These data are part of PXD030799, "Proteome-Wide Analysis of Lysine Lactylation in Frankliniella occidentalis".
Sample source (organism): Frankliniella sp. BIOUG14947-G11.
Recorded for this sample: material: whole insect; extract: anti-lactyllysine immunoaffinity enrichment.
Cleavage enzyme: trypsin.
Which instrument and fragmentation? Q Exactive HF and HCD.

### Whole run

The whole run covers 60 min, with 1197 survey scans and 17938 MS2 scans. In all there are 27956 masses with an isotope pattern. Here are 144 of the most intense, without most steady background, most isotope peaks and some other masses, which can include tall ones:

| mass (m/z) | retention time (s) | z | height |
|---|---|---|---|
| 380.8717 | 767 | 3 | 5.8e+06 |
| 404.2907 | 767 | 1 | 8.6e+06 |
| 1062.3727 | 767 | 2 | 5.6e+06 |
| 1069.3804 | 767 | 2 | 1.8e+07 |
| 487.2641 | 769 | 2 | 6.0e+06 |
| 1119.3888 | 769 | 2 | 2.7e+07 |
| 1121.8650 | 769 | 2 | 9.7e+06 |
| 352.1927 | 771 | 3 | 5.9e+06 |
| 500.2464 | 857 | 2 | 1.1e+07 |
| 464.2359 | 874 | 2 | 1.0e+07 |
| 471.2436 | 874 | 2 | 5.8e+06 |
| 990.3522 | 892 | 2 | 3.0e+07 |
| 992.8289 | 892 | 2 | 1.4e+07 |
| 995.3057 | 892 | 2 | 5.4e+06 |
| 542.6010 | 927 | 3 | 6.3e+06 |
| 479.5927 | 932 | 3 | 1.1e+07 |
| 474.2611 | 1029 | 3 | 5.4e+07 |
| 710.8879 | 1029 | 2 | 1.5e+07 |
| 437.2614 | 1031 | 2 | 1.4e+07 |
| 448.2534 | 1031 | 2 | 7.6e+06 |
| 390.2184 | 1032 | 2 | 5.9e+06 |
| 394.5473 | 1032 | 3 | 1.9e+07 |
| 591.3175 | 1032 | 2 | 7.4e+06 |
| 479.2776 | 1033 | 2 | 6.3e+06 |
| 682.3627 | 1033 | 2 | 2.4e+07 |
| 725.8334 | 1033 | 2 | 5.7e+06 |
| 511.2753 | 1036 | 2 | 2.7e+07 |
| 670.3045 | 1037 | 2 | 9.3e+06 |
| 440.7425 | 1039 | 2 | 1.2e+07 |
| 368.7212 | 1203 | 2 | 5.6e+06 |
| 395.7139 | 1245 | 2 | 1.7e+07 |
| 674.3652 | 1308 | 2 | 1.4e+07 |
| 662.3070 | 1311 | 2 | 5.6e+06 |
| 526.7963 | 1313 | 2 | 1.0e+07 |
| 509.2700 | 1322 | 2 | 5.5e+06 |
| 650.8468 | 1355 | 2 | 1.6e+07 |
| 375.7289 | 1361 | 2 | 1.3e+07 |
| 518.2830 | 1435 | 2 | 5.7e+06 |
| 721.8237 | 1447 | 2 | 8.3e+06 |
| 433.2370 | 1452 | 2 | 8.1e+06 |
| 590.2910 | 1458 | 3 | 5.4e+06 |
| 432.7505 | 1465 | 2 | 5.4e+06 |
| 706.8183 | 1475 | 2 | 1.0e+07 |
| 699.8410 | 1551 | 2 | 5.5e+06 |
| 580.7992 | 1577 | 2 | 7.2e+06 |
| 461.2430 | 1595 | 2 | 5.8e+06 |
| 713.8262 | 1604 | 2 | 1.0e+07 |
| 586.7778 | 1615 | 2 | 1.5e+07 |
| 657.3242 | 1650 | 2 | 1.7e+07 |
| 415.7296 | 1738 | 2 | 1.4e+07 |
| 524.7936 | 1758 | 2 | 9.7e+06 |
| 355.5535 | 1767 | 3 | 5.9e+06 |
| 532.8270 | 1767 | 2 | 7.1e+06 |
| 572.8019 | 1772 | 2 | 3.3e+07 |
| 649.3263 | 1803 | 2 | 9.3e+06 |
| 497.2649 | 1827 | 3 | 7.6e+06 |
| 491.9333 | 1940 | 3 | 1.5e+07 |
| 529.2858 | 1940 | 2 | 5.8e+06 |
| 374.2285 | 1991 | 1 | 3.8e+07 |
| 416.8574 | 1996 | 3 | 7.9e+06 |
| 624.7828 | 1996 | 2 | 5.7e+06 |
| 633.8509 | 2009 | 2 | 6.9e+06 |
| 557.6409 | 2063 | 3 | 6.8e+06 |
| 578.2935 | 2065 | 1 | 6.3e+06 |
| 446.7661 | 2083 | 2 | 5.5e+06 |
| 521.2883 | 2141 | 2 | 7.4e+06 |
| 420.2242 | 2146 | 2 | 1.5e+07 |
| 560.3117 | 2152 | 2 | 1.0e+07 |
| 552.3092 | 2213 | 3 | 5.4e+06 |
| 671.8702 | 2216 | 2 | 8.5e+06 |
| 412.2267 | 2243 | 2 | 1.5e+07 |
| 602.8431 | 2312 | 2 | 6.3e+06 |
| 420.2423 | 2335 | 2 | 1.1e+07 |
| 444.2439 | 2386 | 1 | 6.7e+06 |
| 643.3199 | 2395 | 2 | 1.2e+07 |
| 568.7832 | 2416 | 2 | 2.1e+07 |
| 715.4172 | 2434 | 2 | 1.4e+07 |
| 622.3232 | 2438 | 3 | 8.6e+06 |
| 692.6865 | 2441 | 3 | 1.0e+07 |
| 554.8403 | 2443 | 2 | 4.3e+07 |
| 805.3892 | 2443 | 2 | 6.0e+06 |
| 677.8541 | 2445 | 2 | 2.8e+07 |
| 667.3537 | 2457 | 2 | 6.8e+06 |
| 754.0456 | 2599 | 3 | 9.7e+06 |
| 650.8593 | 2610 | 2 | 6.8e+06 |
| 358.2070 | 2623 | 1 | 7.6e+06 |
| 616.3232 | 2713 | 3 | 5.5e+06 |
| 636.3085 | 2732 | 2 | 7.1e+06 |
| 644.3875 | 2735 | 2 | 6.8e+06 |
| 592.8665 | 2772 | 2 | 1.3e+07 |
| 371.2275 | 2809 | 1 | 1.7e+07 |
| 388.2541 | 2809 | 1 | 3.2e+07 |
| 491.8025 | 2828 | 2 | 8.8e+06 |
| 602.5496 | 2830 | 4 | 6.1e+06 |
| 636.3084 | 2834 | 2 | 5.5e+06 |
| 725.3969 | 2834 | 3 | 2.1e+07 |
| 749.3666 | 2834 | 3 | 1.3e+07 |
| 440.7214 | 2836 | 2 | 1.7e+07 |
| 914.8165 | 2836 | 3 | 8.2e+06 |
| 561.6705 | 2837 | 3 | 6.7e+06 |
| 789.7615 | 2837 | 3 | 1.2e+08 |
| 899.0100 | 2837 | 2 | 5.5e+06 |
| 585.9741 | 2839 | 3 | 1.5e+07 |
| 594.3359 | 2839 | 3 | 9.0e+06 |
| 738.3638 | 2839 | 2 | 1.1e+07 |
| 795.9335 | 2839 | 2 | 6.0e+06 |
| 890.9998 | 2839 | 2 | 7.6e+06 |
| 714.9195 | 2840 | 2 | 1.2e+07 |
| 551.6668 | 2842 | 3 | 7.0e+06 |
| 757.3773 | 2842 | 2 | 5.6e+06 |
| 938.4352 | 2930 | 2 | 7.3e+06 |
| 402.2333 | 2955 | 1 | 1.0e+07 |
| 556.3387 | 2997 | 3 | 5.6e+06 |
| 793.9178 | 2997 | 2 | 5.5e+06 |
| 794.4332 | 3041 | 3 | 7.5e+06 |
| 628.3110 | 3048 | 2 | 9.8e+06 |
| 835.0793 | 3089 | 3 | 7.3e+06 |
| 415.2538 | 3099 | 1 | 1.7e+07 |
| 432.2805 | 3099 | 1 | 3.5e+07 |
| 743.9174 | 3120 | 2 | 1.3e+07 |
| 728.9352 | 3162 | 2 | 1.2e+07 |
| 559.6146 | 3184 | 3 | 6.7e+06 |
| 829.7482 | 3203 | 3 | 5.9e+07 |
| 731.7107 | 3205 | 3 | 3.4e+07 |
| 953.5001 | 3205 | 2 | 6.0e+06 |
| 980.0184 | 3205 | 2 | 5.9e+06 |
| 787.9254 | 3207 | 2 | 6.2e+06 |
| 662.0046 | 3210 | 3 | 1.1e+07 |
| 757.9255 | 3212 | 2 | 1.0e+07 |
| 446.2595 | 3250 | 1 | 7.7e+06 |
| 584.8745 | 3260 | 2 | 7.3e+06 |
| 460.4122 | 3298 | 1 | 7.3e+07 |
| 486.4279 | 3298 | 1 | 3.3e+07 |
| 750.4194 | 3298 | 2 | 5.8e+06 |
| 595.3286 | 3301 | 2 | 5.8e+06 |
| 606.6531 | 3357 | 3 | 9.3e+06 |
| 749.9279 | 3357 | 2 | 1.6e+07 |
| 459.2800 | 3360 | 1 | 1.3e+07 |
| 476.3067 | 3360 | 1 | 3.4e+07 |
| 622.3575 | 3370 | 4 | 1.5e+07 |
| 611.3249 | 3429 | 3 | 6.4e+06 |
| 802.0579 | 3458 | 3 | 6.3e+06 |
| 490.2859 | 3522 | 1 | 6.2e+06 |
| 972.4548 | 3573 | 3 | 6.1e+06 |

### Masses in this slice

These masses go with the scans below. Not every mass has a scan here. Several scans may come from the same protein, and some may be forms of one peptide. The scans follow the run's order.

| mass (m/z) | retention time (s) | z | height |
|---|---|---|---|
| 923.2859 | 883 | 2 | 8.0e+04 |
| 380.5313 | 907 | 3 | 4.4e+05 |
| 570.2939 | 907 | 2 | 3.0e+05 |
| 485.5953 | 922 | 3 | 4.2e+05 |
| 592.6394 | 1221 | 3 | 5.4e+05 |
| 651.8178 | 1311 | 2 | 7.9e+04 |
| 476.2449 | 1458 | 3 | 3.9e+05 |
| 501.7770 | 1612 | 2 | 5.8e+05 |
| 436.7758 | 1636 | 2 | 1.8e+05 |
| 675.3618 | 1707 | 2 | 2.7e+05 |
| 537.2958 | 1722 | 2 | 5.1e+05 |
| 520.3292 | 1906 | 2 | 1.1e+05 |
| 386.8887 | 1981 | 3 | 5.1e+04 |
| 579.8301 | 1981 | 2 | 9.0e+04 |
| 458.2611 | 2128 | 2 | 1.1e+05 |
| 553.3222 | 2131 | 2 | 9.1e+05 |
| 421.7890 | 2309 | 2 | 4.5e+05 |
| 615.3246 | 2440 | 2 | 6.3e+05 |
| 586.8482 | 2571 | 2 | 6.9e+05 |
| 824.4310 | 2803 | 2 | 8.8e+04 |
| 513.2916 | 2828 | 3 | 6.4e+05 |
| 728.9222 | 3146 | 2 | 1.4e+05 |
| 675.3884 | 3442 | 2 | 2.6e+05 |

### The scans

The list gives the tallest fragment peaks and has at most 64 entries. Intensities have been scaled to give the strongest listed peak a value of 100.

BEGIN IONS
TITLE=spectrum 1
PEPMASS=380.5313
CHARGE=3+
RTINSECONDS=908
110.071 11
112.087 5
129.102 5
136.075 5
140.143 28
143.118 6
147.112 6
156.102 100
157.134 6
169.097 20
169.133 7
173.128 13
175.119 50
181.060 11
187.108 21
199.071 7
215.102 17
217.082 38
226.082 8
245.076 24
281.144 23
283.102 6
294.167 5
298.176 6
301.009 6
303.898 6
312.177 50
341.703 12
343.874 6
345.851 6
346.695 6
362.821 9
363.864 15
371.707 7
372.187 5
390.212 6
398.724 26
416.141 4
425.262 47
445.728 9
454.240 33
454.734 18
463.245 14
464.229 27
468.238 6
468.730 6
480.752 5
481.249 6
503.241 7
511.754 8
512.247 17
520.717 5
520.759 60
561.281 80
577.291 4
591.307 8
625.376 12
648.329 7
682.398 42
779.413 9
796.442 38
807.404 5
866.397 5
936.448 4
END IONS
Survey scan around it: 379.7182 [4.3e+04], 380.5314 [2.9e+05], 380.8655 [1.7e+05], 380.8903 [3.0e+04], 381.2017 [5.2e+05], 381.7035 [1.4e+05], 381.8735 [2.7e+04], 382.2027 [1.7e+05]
Possible sequences:
#1 VDENGK[+72.0211]IHR, 90%
Protein: Ubiquitin-40S ribosomal protein S27a (LOC113203885, A0A6J1S5W8, Frankliniella occidentalis)
Peak assignments:
immonium H 110.071
immonium R-NH3 112.087
y1 175.119
a2 187.108
b2 215.102
internal-DE-CO 217.082
internal-DE 245.076
y2-H2O 294.167
y2 312.177
y5++ 341.703
internal-NGK[+72.0211] 372.187
y6-NH3++ 390.212
y6++ 398.724
internal-DENG 416.141
y3 425.262
y7-H2O++ 454.240
y7-NH3++ 454.734
y7++ 463.245
y8-H2O++ 511.754
y8-NH3++ 512.247
y8++ 520.759
y4 625.376
y5 682.398
y6-NH3 779.413
y6 796.442

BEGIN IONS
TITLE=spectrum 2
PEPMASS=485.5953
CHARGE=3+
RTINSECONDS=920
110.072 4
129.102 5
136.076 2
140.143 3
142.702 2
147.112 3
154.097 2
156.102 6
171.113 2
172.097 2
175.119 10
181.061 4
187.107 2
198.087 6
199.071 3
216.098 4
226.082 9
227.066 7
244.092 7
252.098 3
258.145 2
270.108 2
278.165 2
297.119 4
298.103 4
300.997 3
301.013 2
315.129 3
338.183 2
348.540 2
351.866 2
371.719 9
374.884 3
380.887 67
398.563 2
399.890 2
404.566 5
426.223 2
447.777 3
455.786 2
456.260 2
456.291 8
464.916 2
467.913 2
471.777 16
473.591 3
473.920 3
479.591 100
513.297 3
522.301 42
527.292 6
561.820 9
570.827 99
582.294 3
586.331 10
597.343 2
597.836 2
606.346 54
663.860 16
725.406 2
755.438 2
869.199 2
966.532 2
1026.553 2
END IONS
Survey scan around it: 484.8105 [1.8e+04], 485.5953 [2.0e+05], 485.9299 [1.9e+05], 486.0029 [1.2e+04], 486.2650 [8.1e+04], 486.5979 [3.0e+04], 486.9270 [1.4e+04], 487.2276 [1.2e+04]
Possible sequences:
#1 QDAPTK[+72.0211]RPNTVR, 90%
Protein: 60S ribosomal protein L7a (LOC113211551, A0A6J1SXT3, Frankliniella occidentalis)
Peak assignments:
y1 175.119
a2 216.098
b2-H2O 226.082
b2-NH3 227.066
b2 244.092
b3-H2O 297.119
b3-NH3 298.103
b3 315.129
y6++ 371.719
y9+++ 380.887
y10+++ 404.566
b7-H2O++ 426.223
y7++ 471.777
p-H2O+++ 479.591
y8-H2O++ 513.297
y8++ 522.301
y9-H2O++ 561.820
y9++ 570.827
b10-H2O++ 582.294
y5 586.331
y10-H2O++ 597.343
y10-NH3++ 597.836
y10++ 606.346
y11++ 663.860
y6-NH3 725.406

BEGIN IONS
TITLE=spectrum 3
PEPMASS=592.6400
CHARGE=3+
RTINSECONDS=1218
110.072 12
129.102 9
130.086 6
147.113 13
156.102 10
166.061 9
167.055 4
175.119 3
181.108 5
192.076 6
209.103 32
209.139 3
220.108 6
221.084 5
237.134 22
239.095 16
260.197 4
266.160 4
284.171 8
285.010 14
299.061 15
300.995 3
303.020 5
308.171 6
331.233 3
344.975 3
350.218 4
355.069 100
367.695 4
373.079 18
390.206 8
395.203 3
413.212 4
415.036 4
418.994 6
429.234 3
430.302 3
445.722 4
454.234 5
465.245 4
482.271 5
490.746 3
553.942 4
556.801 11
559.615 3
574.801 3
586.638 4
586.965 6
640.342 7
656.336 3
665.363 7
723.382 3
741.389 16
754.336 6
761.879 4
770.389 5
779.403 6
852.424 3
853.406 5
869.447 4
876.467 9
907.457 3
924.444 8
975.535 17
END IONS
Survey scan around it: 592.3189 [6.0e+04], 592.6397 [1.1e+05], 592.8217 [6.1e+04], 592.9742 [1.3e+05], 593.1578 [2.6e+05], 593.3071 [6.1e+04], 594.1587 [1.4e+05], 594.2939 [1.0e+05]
Possible sequences:
#1 VHLDK[+72.0211]NQQTNIEHK, 90%
Protein: 40S ribosomal protein S7 (LOC113207959, A0A6J1SMH6, Frankliniella occidentalis)
Peak assignments:
immonium H 110.072
y1-H2O 129.102
y1-NH3 130.086
y1 147.113
a2 209.139
b2 237.134
y2-H2O 266.160
y2 284.171
b3 350.218
b6++ 390.206
y3-H2O 395.203
y3 413.212
internal-LDK[+72.0211] 429.234
b7-NH3++ 445.722
b7++ 454.234
b4 465.245
y8-NH3++ 490.746
y13+++ 559.615
p-H2O+++ 586.638
p-NH3+++ 586.965
y5 640.342
y10++ 656.336
b5 665.363
y6-H2O 723.382
y6 741.389
y12-NH3++ 761.879
y12++ 770.389
b6 779.403
y7-NH3 852.424
y7 869.447
b7 907.457

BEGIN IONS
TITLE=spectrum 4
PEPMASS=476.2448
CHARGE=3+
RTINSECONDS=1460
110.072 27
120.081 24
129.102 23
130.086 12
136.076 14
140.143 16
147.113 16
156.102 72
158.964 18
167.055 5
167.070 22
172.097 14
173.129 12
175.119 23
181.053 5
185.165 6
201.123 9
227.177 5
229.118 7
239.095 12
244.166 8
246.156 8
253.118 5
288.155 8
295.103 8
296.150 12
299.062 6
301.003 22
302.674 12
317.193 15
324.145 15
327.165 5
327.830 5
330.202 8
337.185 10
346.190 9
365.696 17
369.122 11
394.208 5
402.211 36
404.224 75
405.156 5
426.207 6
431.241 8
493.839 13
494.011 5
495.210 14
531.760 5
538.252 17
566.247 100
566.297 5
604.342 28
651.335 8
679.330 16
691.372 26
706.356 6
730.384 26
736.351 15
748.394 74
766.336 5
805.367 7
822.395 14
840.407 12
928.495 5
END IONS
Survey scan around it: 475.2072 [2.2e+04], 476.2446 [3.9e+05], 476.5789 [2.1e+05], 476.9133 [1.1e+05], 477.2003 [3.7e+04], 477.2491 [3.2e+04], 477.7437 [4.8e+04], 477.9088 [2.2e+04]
Possible sequences:
#1 HWGGGALGSK[+72.0211]SAAR, 90%
Protein: 60S ribosomal protein L7a (LOC113211551, A0A6J1SXT3, Frankliniella occidentalis)
Peak assignments:
immonium H 110.072
y1 175.119
y2 246.156
internal-SK[+72.0211] 288.155
a2 296.150
y5++ 302.674
y3 317.193
b2 324.145
y6-H2O++ 337.185
y6++ 346.190
y7-H2O++ 365.696
y4 404.224
y8++ 431.241
b5 495.210
a6 538.252
b6 566.247
y5 604.342
a7 651.335
b7 679.330
y6 691.372
y7-H2O 730.384
b8 736.351
y7 748.394
b9-H2O 805.367

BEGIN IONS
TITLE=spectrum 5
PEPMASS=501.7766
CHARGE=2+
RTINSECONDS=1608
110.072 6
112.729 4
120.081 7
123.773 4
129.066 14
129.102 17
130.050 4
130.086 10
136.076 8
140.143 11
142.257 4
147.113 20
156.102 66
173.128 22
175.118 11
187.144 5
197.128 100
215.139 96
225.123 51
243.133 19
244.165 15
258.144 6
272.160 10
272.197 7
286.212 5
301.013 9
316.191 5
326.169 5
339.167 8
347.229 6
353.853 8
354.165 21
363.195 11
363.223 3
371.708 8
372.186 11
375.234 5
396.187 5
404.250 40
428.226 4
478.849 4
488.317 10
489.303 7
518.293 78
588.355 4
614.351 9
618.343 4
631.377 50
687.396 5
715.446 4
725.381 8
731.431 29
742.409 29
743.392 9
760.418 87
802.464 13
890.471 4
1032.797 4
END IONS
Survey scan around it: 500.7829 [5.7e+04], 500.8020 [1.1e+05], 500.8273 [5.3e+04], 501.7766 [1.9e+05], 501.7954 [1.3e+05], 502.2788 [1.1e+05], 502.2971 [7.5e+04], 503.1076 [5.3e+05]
Possible sequences:
#1 EIELNGK[+72.0211]K, 90%
Protein: 40S ribosomal protein S7 (LOC113207959, A0A6J1SMH6, Frankliniella occidentalis)
Peak assignments:
y1-H2O 129.102
y1-NH3 130.086
y1 147.113
a2 215.139
b2-H2O 225.123
b2 243.133
internal-GK[+72.0211] 258.144
y5++ 316.191
y2 347.229
b3-H2O 354.165
y6-H2O++ 371.708
internal-NGK[+72.0211] 372.186
y3 404.250
y4 518.293
y5-NH3 614.351
y5 631.377
y6-H2O 742.409
y6-NH3 743.392
y6 760.418

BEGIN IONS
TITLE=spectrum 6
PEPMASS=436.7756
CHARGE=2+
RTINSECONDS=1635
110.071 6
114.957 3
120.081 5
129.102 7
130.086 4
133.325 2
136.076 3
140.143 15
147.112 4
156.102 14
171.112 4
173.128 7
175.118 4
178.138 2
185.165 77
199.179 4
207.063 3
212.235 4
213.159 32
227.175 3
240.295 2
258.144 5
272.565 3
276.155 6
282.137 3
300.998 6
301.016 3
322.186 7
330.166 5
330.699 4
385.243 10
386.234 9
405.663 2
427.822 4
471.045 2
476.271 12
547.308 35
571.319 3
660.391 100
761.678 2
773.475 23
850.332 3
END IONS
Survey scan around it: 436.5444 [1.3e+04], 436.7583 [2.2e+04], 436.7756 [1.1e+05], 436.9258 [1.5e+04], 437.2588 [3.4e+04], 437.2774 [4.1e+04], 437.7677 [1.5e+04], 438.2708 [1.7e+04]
Possible sequences:
#1 VLLAK[+72.0211]EK, 90%
Protein: SET domain-containing protein SmydA-8-like (LOC127750625, A0A9C6X3X1, Frankliniella occidentalis)
Peak assignments:
y1-H2O 129.102
y1-NH3 130.086
y1 147.112
a2 185.165
internal-LL-CO 199.179
b2 213.159
internal-LL 227.175
y2-H2O 258.144
y2 276.155
y5-NH3++ 322.186
internal-K[+72.0211]E 330.166
y5++ 330.699
internal-LAK[+72.0211] 385.243
y3 476.271
y4 547.308
y5 660.391
y6 773.475

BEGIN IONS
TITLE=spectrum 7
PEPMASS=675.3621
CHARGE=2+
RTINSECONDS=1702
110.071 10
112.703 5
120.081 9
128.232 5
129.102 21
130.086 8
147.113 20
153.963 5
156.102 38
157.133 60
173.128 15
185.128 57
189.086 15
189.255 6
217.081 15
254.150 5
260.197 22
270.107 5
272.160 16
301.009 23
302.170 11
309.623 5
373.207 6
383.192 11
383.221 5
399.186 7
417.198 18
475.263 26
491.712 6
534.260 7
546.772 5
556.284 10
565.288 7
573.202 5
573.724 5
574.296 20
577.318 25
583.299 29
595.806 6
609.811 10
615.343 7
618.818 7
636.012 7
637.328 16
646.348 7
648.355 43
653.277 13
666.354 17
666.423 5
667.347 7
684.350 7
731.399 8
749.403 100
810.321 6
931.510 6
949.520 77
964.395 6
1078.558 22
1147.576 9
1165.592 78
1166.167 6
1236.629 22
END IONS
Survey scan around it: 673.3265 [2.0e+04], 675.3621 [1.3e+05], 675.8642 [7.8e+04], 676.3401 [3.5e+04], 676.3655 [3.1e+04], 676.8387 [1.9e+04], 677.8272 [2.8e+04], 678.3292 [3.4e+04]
Possible sequences:
#1 LASEK[+72.0211]TATSELK, 90%
Protein: Glycine--tRNA ligase (LOC113208071, A0A6J1SHL1, Frankliniella occidentalis)
Peak assignments:
y1-H2O 129.102
y1-NH3 130.086
y1 147.113
a2 157.133
b2 185.128
internal-TS 189.086
internal-SE 217.081
b3-H2O 254.150
y2 260.197
b3 272.160
internal-K[+72.0211]T 302.170
internal-K[+72.0211]TA 373.207
b4-H2O 383.192
internal-SEK[+72.0211]-H2O 399.186
internal-SEK[+72.0211] 417.198
y8++ 475.263
y10-H2O++ 574.296
y5 577.318
y10++ 583.299
y11-H2O++ 609.811
y11++ 618.818
y6 648.355
p-H2O++ 666.354
b6-H2O 684.350
y7-H2O 731.399
y7 749.403
y8-H2O 931.510
y8 949.520
y9 1078.558
y10-H2O 1147.576
y10 1165.592
y11 1236.629

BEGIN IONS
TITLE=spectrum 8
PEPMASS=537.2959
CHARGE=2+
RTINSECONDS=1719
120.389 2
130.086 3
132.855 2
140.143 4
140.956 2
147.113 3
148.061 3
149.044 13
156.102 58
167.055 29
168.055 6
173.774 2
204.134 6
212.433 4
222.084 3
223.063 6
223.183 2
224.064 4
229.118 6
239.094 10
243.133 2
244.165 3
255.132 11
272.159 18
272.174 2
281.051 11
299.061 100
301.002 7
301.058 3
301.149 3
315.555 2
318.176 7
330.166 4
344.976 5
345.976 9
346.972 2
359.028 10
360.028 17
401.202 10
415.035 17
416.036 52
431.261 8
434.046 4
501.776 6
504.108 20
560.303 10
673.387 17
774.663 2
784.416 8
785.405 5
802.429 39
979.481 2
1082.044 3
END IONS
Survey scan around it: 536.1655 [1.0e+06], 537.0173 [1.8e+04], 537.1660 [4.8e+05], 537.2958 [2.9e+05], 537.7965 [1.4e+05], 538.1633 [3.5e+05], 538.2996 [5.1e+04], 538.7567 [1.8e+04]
Possible sequences:
#1 AK[+72.0211]EIELNGK, 90%
Protein: 40S ribosomal protein S7 (LOC113207959, A0A6J1SMH6, Frankliniella occidentalis)
Peak assignments:
y1-NH3 130.086
y1 147.113
y2 204.134
a2 244.165
b2-NH3 255.132
b2 272.159
y3-NH3 301.149
y3 318.176
b3 401.202
y4 431.261
y8++ 501.776
y5 560.303
y6 673.387
y7-H2O 784.416
y7-NH3 785.405
y7 802.429

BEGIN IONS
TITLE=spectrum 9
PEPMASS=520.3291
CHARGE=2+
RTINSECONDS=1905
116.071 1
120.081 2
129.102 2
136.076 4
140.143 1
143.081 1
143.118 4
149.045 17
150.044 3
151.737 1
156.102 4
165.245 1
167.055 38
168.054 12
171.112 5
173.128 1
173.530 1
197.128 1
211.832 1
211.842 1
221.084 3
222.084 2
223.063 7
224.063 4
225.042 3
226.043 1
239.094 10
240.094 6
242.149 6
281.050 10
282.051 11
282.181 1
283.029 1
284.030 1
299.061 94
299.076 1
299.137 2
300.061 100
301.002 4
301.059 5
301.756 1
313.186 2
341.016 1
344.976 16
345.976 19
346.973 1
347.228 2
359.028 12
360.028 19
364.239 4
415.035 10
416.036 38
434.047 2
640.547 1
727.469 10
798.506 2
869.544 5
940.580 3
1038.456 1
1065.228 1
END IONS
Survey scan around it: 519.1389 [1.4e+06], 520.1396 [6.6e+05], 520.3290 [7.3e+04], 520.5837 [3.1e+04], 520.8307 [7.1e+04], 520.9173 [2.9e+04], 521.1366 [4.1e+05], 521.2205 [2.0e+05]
Possible sequences:
#1 VAAAPLAVK[+72.0211]K, 40%
Protein: 60S ribosomal protein L7a (LOC113211551, A0A6J1SXT3, Frankliniella occidentalis), if the peptide is right
Peak assignments:
y1-H2O 129.102
a2 143.118
b2 171.112
b3 242.149
b4 313.186
y2 347.228
y6++ 364.239
y6 727.469
y7 798.506
y8 869.544
y9 940.580

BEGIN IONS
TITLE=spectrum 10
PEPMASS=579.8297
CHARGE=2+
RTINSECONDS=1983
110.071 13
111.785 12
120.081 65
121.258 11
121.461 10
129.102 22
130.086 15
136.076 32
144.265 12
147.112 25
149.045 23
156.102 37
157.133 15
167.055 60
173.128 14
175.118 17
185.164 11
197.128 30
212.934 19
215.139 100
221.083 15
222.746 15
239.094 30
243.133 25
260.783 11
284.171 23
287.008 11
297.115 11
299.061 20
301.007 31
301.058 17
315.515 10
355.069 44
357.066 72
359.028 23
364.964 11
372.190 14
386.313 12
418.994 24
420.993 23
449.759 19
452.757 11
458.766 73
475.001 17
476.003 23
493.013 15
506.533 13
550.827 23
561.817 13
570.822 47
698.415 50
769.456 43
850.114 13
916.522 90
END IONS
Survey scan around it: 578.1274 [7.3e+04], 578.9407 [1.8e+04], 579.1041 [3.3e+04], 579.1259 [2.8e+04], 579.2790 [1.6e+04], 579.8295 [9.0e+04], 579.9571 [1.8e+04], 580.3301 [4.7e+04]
Possible sequences:
#1 EIFATK[+72.0211]LHK, 90%
Protein: Sister chromatid cohesion protein PDS5 homolog B (LOC113208698, A0A6J1SLH7, Frankliniella occidentalis)
Peak assignments:
immonium H 110.071
immonium F 120.081
y1-H2O 129.102
y1-NH3 130.086
y1 147.112
a2 215.139
b2 243.133
y2 284.171
b3-H2O 372.190
y7-H2O++ 449.759
y7++ 458.766
p-H2O++ 570.822
y5 698.415
y6 769.456
y7 916.522

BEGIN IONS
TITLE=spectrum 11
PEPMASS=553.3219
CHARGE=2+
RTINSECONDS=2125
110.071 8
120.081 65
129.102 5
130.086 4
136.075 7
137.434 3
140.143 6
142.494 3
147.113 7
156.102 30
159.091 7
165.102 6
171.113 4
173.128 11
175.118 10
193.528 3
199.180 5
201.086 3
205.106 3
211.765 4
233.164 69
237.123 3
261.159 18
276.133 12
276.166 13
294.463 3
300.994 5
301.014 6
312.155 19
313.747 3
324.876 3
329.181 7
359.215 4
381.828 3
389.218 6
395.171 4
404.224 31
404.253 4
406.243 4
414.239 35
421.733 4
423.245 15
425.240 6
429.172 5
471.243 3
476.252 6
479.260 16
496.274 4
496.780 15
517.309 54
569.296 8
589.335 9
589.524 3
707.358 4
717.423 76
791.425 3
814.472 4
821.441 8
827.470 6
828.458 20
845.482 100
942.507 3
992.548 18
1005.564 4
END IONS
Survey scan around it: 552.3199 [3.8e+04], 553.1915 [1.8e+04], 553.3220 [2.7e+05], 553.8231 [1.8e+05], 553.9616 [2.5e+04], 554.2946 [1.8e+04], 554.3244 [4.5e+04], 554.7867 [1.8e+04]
Possible sequences:
#1 LFQK[+72.0211]IQTR, 90%
Protein: 40S ribosomal protein S7 (LOC113207959, A0A6J1SMH6, Frankliniella occidentalis)
Peak assignments:
immonium F 120.081
y1 175.118
a2 233.164
b2 261.159
internal-FQ 276.133
y2 276.166
internal-QK[+72.0211] 329.181
y5++ 359.215
b3 389.218
y3 404.224
y6-H2O++ 414.239
y6++ 423.245
internal-FQK[+72.0211] 476.252
y7++ 496.780
y4 517.309
b4 589.335
y5 717.423
y6-H2O 827.470
y6-NH3 828.458
y6 845.482
y7 992.548

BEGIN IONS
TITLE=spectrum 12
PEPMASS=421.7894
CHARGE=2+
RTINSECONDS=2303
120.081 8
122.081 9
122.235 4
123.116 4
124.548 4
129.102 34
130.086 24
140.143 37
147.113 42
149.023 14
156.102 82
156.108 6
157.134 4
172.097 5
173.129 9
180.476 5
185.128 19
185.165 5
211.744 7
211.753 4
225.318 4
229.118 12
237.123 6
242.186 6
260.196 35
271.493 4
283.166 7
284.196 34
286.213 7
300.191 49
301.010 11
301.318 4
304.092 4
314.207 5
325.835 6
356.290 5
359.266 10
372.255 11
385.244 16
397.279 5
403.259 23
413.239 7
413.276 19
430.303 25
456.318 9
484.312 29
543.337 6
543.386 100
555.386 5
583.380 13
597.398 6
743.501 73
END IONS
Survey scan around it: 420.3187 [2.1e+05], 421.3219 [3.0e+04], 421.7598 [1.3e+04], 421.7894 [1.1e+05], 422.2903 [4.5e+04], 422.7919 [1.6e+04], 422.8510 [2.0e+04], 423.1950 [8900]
Possible sequences:
#1 VK[+72.0211]LAVLK, 90%
Protein: Ubiquitin-40S ribosomal protein S27a (LOC113203885, A0A6J1S5W8, Frankliniella occidentalis)
Peak assignments:
y1-H2O 129.102
y1-NH3 130.086
y1 147.113
internal-LA-CO 157.134
internal-LA 185.128
y2-H2O 242.186
y2 260.196
b2-NH3 283.166
internal-LAV 284.196
internal-K[+72.0211]L-CO 286.213
b2 300.191
internal-K[+72.0211]L 314.207
y3 359.266
y6++ 372.255
internal-K[+72.0211]LA 385.244
internal-LAVL 397.279
b3 413.276
y4 430.303
a4 456.318
b4 484.312
y5 543.386
a5 555.386
b5 583.380
y6 743.501

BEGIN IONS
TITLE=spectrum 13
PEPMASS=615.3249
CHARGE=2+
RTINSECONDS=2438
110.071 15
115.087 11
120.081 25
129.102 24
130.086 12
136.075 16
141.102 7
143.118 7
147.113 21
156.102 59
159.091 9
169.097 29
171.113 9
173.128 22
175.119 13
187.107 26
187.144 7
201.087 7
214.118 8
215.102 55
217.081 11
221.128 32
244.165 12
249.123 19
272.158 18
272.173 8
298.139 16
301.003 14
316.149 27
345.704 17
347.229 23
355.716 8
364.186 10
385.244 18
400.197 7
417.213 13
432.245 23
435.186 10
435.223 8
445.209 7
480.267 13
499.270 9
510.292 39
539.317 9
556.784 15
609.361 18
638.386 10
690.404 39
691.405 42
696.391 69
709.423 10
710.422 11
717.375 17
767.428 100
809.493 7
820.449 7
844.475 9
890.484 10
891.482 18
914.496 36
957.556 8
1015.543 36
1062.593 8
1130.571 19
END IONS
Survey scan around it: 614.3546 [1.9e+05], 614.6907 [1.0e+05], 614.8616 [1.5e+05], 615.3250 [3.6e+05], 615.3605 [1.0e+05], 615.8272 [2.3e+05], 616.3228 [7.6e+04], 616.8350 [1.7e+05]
Possible sequences:
#1 VDTFASVYK[+72.0211]K, 90%
Protein: 40S ribosomal protein S7 (LOC113207959, A0A6J1SMH6, Frankliniella occidentalis)
Peak assignments:
immonium F 120.081
y1-H2O 129.102
y1-NH3 130.086
immonium Y 136.075
y1 147.113
a2 187.107
b2 215.102
internal-DT 217.081
internal-TF-CO 221.128
internal-TF 249.123
b3-H2O 298.139
b3 316.149
y2 347.229
internal-YK[+72.0211] 364.186
internal-DTFA 435.186
b4-H2O 445.209
y8-H2O++ 499.270
y3 510.292
y9-H2O++ 556.784
y4 609.361
y5 696.391
y6 767.428
y7 914.496
y8 1015.543
y9 1130.571

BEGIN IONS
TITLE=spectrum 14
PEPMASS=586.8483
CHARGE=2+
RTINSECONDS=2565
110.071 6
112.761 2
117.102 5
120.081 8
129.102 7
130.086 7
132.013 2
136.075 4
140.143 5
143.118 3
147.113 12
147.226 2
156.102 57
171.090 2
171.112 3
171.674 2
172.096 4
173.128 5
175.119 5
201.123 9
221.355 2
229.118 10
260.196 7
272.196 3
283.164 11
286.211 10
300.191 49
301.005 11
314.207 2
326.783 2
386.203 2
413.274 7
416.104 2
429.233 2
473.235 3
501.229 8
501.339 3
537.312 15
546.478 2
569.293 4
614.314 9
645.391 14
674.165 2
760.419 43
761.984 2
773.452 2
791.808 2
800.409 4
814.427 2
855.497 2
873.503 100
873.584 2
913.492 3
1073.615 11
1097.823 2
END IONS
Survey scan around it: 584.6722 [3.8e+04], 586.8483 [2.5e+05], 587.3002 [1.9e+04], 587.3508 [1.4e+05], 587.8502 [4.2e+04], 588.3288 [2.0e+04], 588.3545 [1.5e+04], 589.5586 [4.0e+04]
Possible sequences:
#1 VK[+72.0211]LDGSQLIK, 90%
Protein: 40S ribosomal protein S7 (LOC113207959, A0A6J1SMH6, Frankliniella occidentalis)
Peak assignments:
y1-H2O 129.102
y1-NH3 130.086
y1 147.113
internal-LD-CO 201.123
internal-LD 229.118
y2 260.196
a2 272.196
b2-NH3 283.164
internal-K[+72.0211]L-CO 286.211
b2 300.191
internal-K[+72.0211]L 314.207
internal-GSQL 386.203
b3 413.274
internal-K[+72.0211]LD 429.233
y4 501.339
y9++ 537.312
y6 645.391
y7 760.419
b7 800.409
y8-H2O 855.497
y8 873.503
b8 913.492
y9 1073.615

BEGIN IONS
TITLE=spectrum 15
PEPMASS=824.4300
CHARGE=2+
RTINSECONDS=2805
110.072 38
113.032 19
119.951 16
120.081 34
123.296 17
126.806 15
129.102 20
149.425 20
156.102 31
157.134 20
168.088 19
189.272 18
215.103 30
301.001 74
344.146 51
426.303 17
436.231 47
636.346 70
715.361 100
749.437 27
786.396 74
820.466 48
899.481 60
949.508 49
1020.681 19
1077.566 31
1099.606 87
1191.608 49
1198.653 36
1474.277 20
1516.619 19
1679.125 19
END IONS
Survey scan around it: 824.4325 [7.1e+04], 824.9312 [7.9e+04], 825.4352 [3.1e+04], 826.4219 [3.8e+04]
Possible sequences:
#1 VDELNQEAIK[+72.0211]FNR, 90%
Protein: Eukaryotic translation initiation factor 3 subunit H (LOC113209255, A0A6J1ST10, Frankliniella occidentalis)
Peak assignments:
immonium F 120.081
b2 215.103
b3 344.146
y3 436.231
y4 636.346
y5 749.437
y6 820.466
y7 949.508
y8 1077.566
y9 1191.608

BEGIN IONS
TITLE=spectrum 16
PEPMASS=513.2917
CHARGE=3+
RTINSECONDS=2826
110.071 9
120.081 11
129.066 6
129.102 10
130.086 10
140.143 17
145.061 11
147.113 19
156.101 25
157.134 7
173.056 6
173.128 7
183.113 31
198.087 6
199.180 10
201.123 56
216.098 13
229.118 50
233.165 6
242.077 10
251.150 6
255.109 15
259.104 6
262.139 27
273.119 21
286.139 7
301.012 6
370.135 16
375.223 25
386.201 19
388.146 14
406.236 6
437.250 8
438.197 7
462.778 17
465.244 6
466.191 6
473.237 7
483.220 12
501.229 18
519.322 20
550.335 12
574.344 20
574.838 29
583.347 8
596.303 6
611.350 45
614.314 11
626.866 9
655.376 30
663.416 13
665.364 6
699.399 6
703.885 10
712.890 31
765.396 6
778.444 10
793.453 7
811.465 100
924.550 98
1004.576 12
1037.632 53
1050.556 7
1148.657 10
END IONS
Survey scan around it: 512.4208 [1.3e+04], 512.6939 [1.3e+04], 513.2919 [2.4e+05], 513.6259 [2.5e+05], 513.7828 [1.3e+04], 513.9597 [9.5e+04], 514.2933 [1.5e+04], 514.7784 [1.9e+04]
Possible sequences:
#1 LDGSQLIK[+72.0211]VHLDK, 90%
Protein: 40S ribosomal protein S7 (LOC113207959, A0A6J1SMH6, Frankliniella occidentalis)
Peak assignments:
immonium H 110.071
y1-H2O 129.102
y1-NH3 130.086
internal-GS 145.061
y1 147.113
internal-DG 173.056
internal-SQ-H2O 198.087
a2 201.123
internal-SQ 216.098
b2 229.118
internal-HL 251.150
internal-GSQ-H2O 255.109
y2 262.139
internal-GSQ 273.119
b3 286.139
y3 375.223
internal-GSQL 386.201
internal-DGSQ 388.146
y6++ 406.236
y11+++ 437.250
y7++ 462.778
internal-VHLD 465.244
a5 473.237
b5-H2O 483.220
b5 501.229
y8++ 519.322
internal-IK[+72.0211]VH 550.335
y9-H2O++ 574.344
y9-NH3++ 574.838
y9++ 583.347
b6-H2O 596.303
y5 611.350
b6 614.314
y10++ 626.866
y11++ 655.376
y12-H2O++ 703.885
y12++ 712.890
y6-H2O 793.453
y6 811.465
y7 924.550
y8 1037.632
y9-NH3 1148.657

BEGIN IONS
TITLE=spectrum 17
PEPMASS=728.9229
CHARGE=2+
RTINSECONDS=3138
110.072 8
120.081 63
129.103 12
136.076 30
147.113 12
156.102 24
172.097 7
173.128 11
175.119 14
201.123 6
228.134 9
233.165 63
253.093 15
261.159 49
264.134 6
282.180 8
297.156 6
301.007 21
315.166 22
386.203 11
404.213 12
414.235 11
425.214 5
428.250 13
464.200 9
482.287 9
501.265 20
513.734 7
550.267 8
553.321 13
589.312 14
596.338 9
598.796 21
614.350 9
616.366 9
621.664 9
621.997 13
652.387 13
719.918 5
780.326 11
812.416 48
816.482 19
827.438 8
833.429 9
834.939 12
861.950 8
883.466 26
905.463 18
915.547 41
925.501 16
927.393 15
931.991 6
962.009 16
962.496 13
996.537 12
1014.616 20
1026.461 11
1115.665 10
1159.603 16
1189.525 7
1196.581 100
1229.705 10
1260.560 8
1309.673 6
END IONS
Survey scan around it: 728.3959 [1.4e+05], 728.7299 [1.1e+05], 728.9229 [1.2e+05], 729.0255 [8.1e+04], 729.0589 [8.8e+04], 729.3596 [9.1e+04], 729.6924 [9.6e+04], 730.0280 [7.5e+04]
Possible sequences:
#1 AGVNTVVK[+72.0211]LVEQK, 90%
Protein: 60S ribosomal protein L7a (LOC113211551, A0A6J1SXT3, Frankliniella occidentalis)
Peak assignments:
y1-H2O 129.103
y1 147.113
b3 228.134
y3-H2O 386.203
y3 404.213
b5-H2O 425.214
y5 616.366
p-H2O++ 719.918
y6 816.482
y7 915.547
y8 1014.616
y9 1115.665
y10 1229.705

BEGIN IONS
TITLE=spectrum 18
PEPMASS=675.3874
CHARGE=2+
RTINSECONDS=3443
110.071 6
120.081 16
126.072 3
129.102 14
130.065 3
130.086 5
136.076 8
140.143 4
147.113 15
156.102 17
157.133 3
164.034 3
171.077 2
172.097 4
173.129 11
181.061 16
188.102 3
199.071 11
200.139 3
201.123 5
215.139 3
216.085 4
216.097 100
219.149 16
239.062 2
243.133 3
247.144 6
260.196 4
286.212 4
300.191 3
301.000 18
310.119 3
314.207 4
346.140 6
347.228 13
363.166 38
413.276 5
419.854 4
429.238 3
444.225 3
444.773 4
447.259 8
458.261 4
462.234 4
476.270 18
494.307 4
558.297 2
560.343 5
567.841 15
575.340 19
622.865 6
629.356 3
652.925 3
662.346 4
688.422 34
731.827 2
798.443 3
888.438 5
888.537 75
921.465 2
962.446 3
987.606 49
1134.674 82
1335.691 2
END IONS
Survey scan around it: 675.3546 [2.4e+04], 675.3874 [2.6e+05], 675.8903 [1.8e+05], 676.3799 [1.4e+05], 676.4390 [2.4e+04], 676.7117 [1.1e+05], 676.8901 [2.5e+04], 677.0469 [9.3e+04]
Possible sequences:
#1 SQFVK[+72.0211]LVESIK, 90%
Protein: 60S ribosomal protein L7a (LOC113211551, A0A6J1SXT3, Frankliniella occidentalis)
Peak assignments:
immonium F 120.081
y1-H2O 129.102
y1-NH3 130.086
y1 147.113
internal-SI-CO 173.129
a2 188.102
b2-NH3 199.071
internal-SI 201.123
b2 216.097
internal-FV-CO 219.149
internal-FV 247.144
y2 260.196
internal-K[+72.0211]L-CO 286.212
internal-VK[+72.0211] 300.191
internal-K[+72.0211]L 314.207
b3-NH3 346.140
y3 347.228
b3 363.166
internal-VK[+72.0211]L 413.276
b7-NH3++ 429.238
b4-H2O 444.225
y7++ 444.773
internal-FVK[+72.0211] 447.259
y4-H2O 458.261
b4 462.234
y4 476.270
y8++ 494.307
internal-FVK[+72.0211]L 560.343
y9++ 567.841
y5 575.340
y10-H2O++ 622.865
b5 662.346
y6 688.422
y7 888.537
y8 987.606
y9 1134.674

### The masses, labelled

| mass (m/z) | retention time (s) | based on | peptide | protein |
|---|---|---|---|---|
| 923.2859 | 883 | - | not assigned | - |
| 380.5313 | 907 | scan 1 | VDENGK[+72.0211]IHR | Ubiquitin-40S ribosomal protein S27a (A0A6J1S5W8) |
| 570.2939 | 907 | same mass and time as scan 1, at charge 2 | VDENGK[+72.0211]IHR | Ubiquitin-40S ribosomal protein S27a (A0A6J1S5W8) |
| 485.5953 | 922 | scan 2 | QDAPTK[+72.0211]RPNTVR | 60S ribosomal protein L7a (A0A6J1SXT3) |
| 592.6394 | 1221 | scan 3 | VHLDK[+72.0211]NQQTNIEHK | 40S ribosomal protein S7 (A0A6J1SMH6) |
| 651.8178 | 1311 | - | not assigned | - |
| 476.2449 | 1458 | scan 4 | HWGGGALGSK[+72.0211]SAAR | 60S ribosomal protein L7a (A0A6J1SXT3) |
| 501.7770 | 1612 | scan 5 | EIELNGK[+72.0211]K | 40S ribosomal protein S7 (A0A6J1SMH6) |
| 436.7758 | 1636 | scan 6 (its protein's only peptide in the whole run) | VLLAK[+72.0211]EK | SET domain-containing protein SmydA-8-like (A0A9C6X3X1) (rests on one peptide) |
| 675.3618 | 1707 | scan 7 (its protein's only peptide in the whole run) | LASEK[+72.0211]TATSELK | Glycine--tRNA ligase (A0A6J1SHL1) (rests on one peptide) |
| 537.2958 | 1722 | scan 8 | AK[+72.0211]EIELNGK | 40S ribosomal protein S7 (A0A6J1SMH6) |
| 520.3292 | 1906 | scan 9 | VAAAPLAVK[+72.0211]K (only a guess) | 60S ribosomal protein L7a (A0A6J1SXT3), if the peptide is right |
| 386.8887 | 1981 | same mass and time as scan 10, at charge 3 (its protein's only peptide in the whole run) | EIFATK[+72.0211]LHK | Sister chromatid cohesion protein PDS5 homolog B (A0A6J1SLH7) (rests on one peptide) |
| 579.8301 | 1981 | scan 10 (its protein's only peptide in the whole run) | EIFATK[+72.0211]LHK | Sister chromatid cohesion protein PDS5 homolog B (A0A6J1SLH7) (rests on one peptide) |
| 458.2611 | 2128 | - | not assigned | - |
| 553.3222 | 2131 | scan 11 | LFQK[+72.0211]IQTR | 40S ribosomal protein S7 (A0A6J1SMH6) |
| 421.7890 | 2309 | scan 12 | VK[+72.0211]LAVLK | Ubiquitin-40S ribosomal protein S27a (A0A6J1S5W8) |
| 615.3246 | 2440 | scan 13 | VDTFASVYK[+72.0211]K | 40S ribosomal protein S7 (A0A6J1SMH6) |
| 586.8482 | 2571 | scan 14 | VK[+72.0211]LDGSQLIK | 40S ribosomal protein S7 (A0A6J1SMH6) |
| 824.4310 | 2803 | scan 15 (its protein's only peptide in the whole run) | VDELNQEAIK[+72.0211]FNR | Eukaryotic translation initiation factor 3 subunit H (A0A6J1ST10) (rests on one peptide) |
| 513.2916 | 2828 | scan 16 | LDGSQLIK[+72.0211]VHLDK | 40S ribosomal protein S7 (A0A6J1SMH6) |
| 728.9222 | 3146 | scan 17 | AGVNTVVK[+72.0211]LVEQK | 60S ribosomal protein L7a (A0A6J1SXT3) |
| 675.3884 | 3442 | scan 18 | SQFVK[+72.0211]LVESIK | 60S ribosomal protein L7a (A0A6J1SXT3) |

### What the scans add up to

- Scans 1 and 12: 2 peptides of Ubiquitin-40S ribosomal protein S27a (LOC113203885, A0A6J1S5W8, Frankliniella occidentalis). These scans cover residues 96-102 and 106-114 of its 154 residues.
- Scans 2, 4, 17 and 18: 4 peptides of 60S ribosomal protein L7a (LOC113211551, A0A6J1SXT3, Frankliniella occidentalis). These scans cover residues 128-152, 215-225 and 238-251 of its 268 residues. Scan 9 may belong here too.
- Scans 3, 5, 8, 11, 13, 14 and 16: 7 peptides of 40S ribosomal protein S7 (LOC113207959, A0A6J1SMH6, Frankliniella occidentalis). These scans cover residues 48-57, 70-77 and 145-178 of its 193 residues.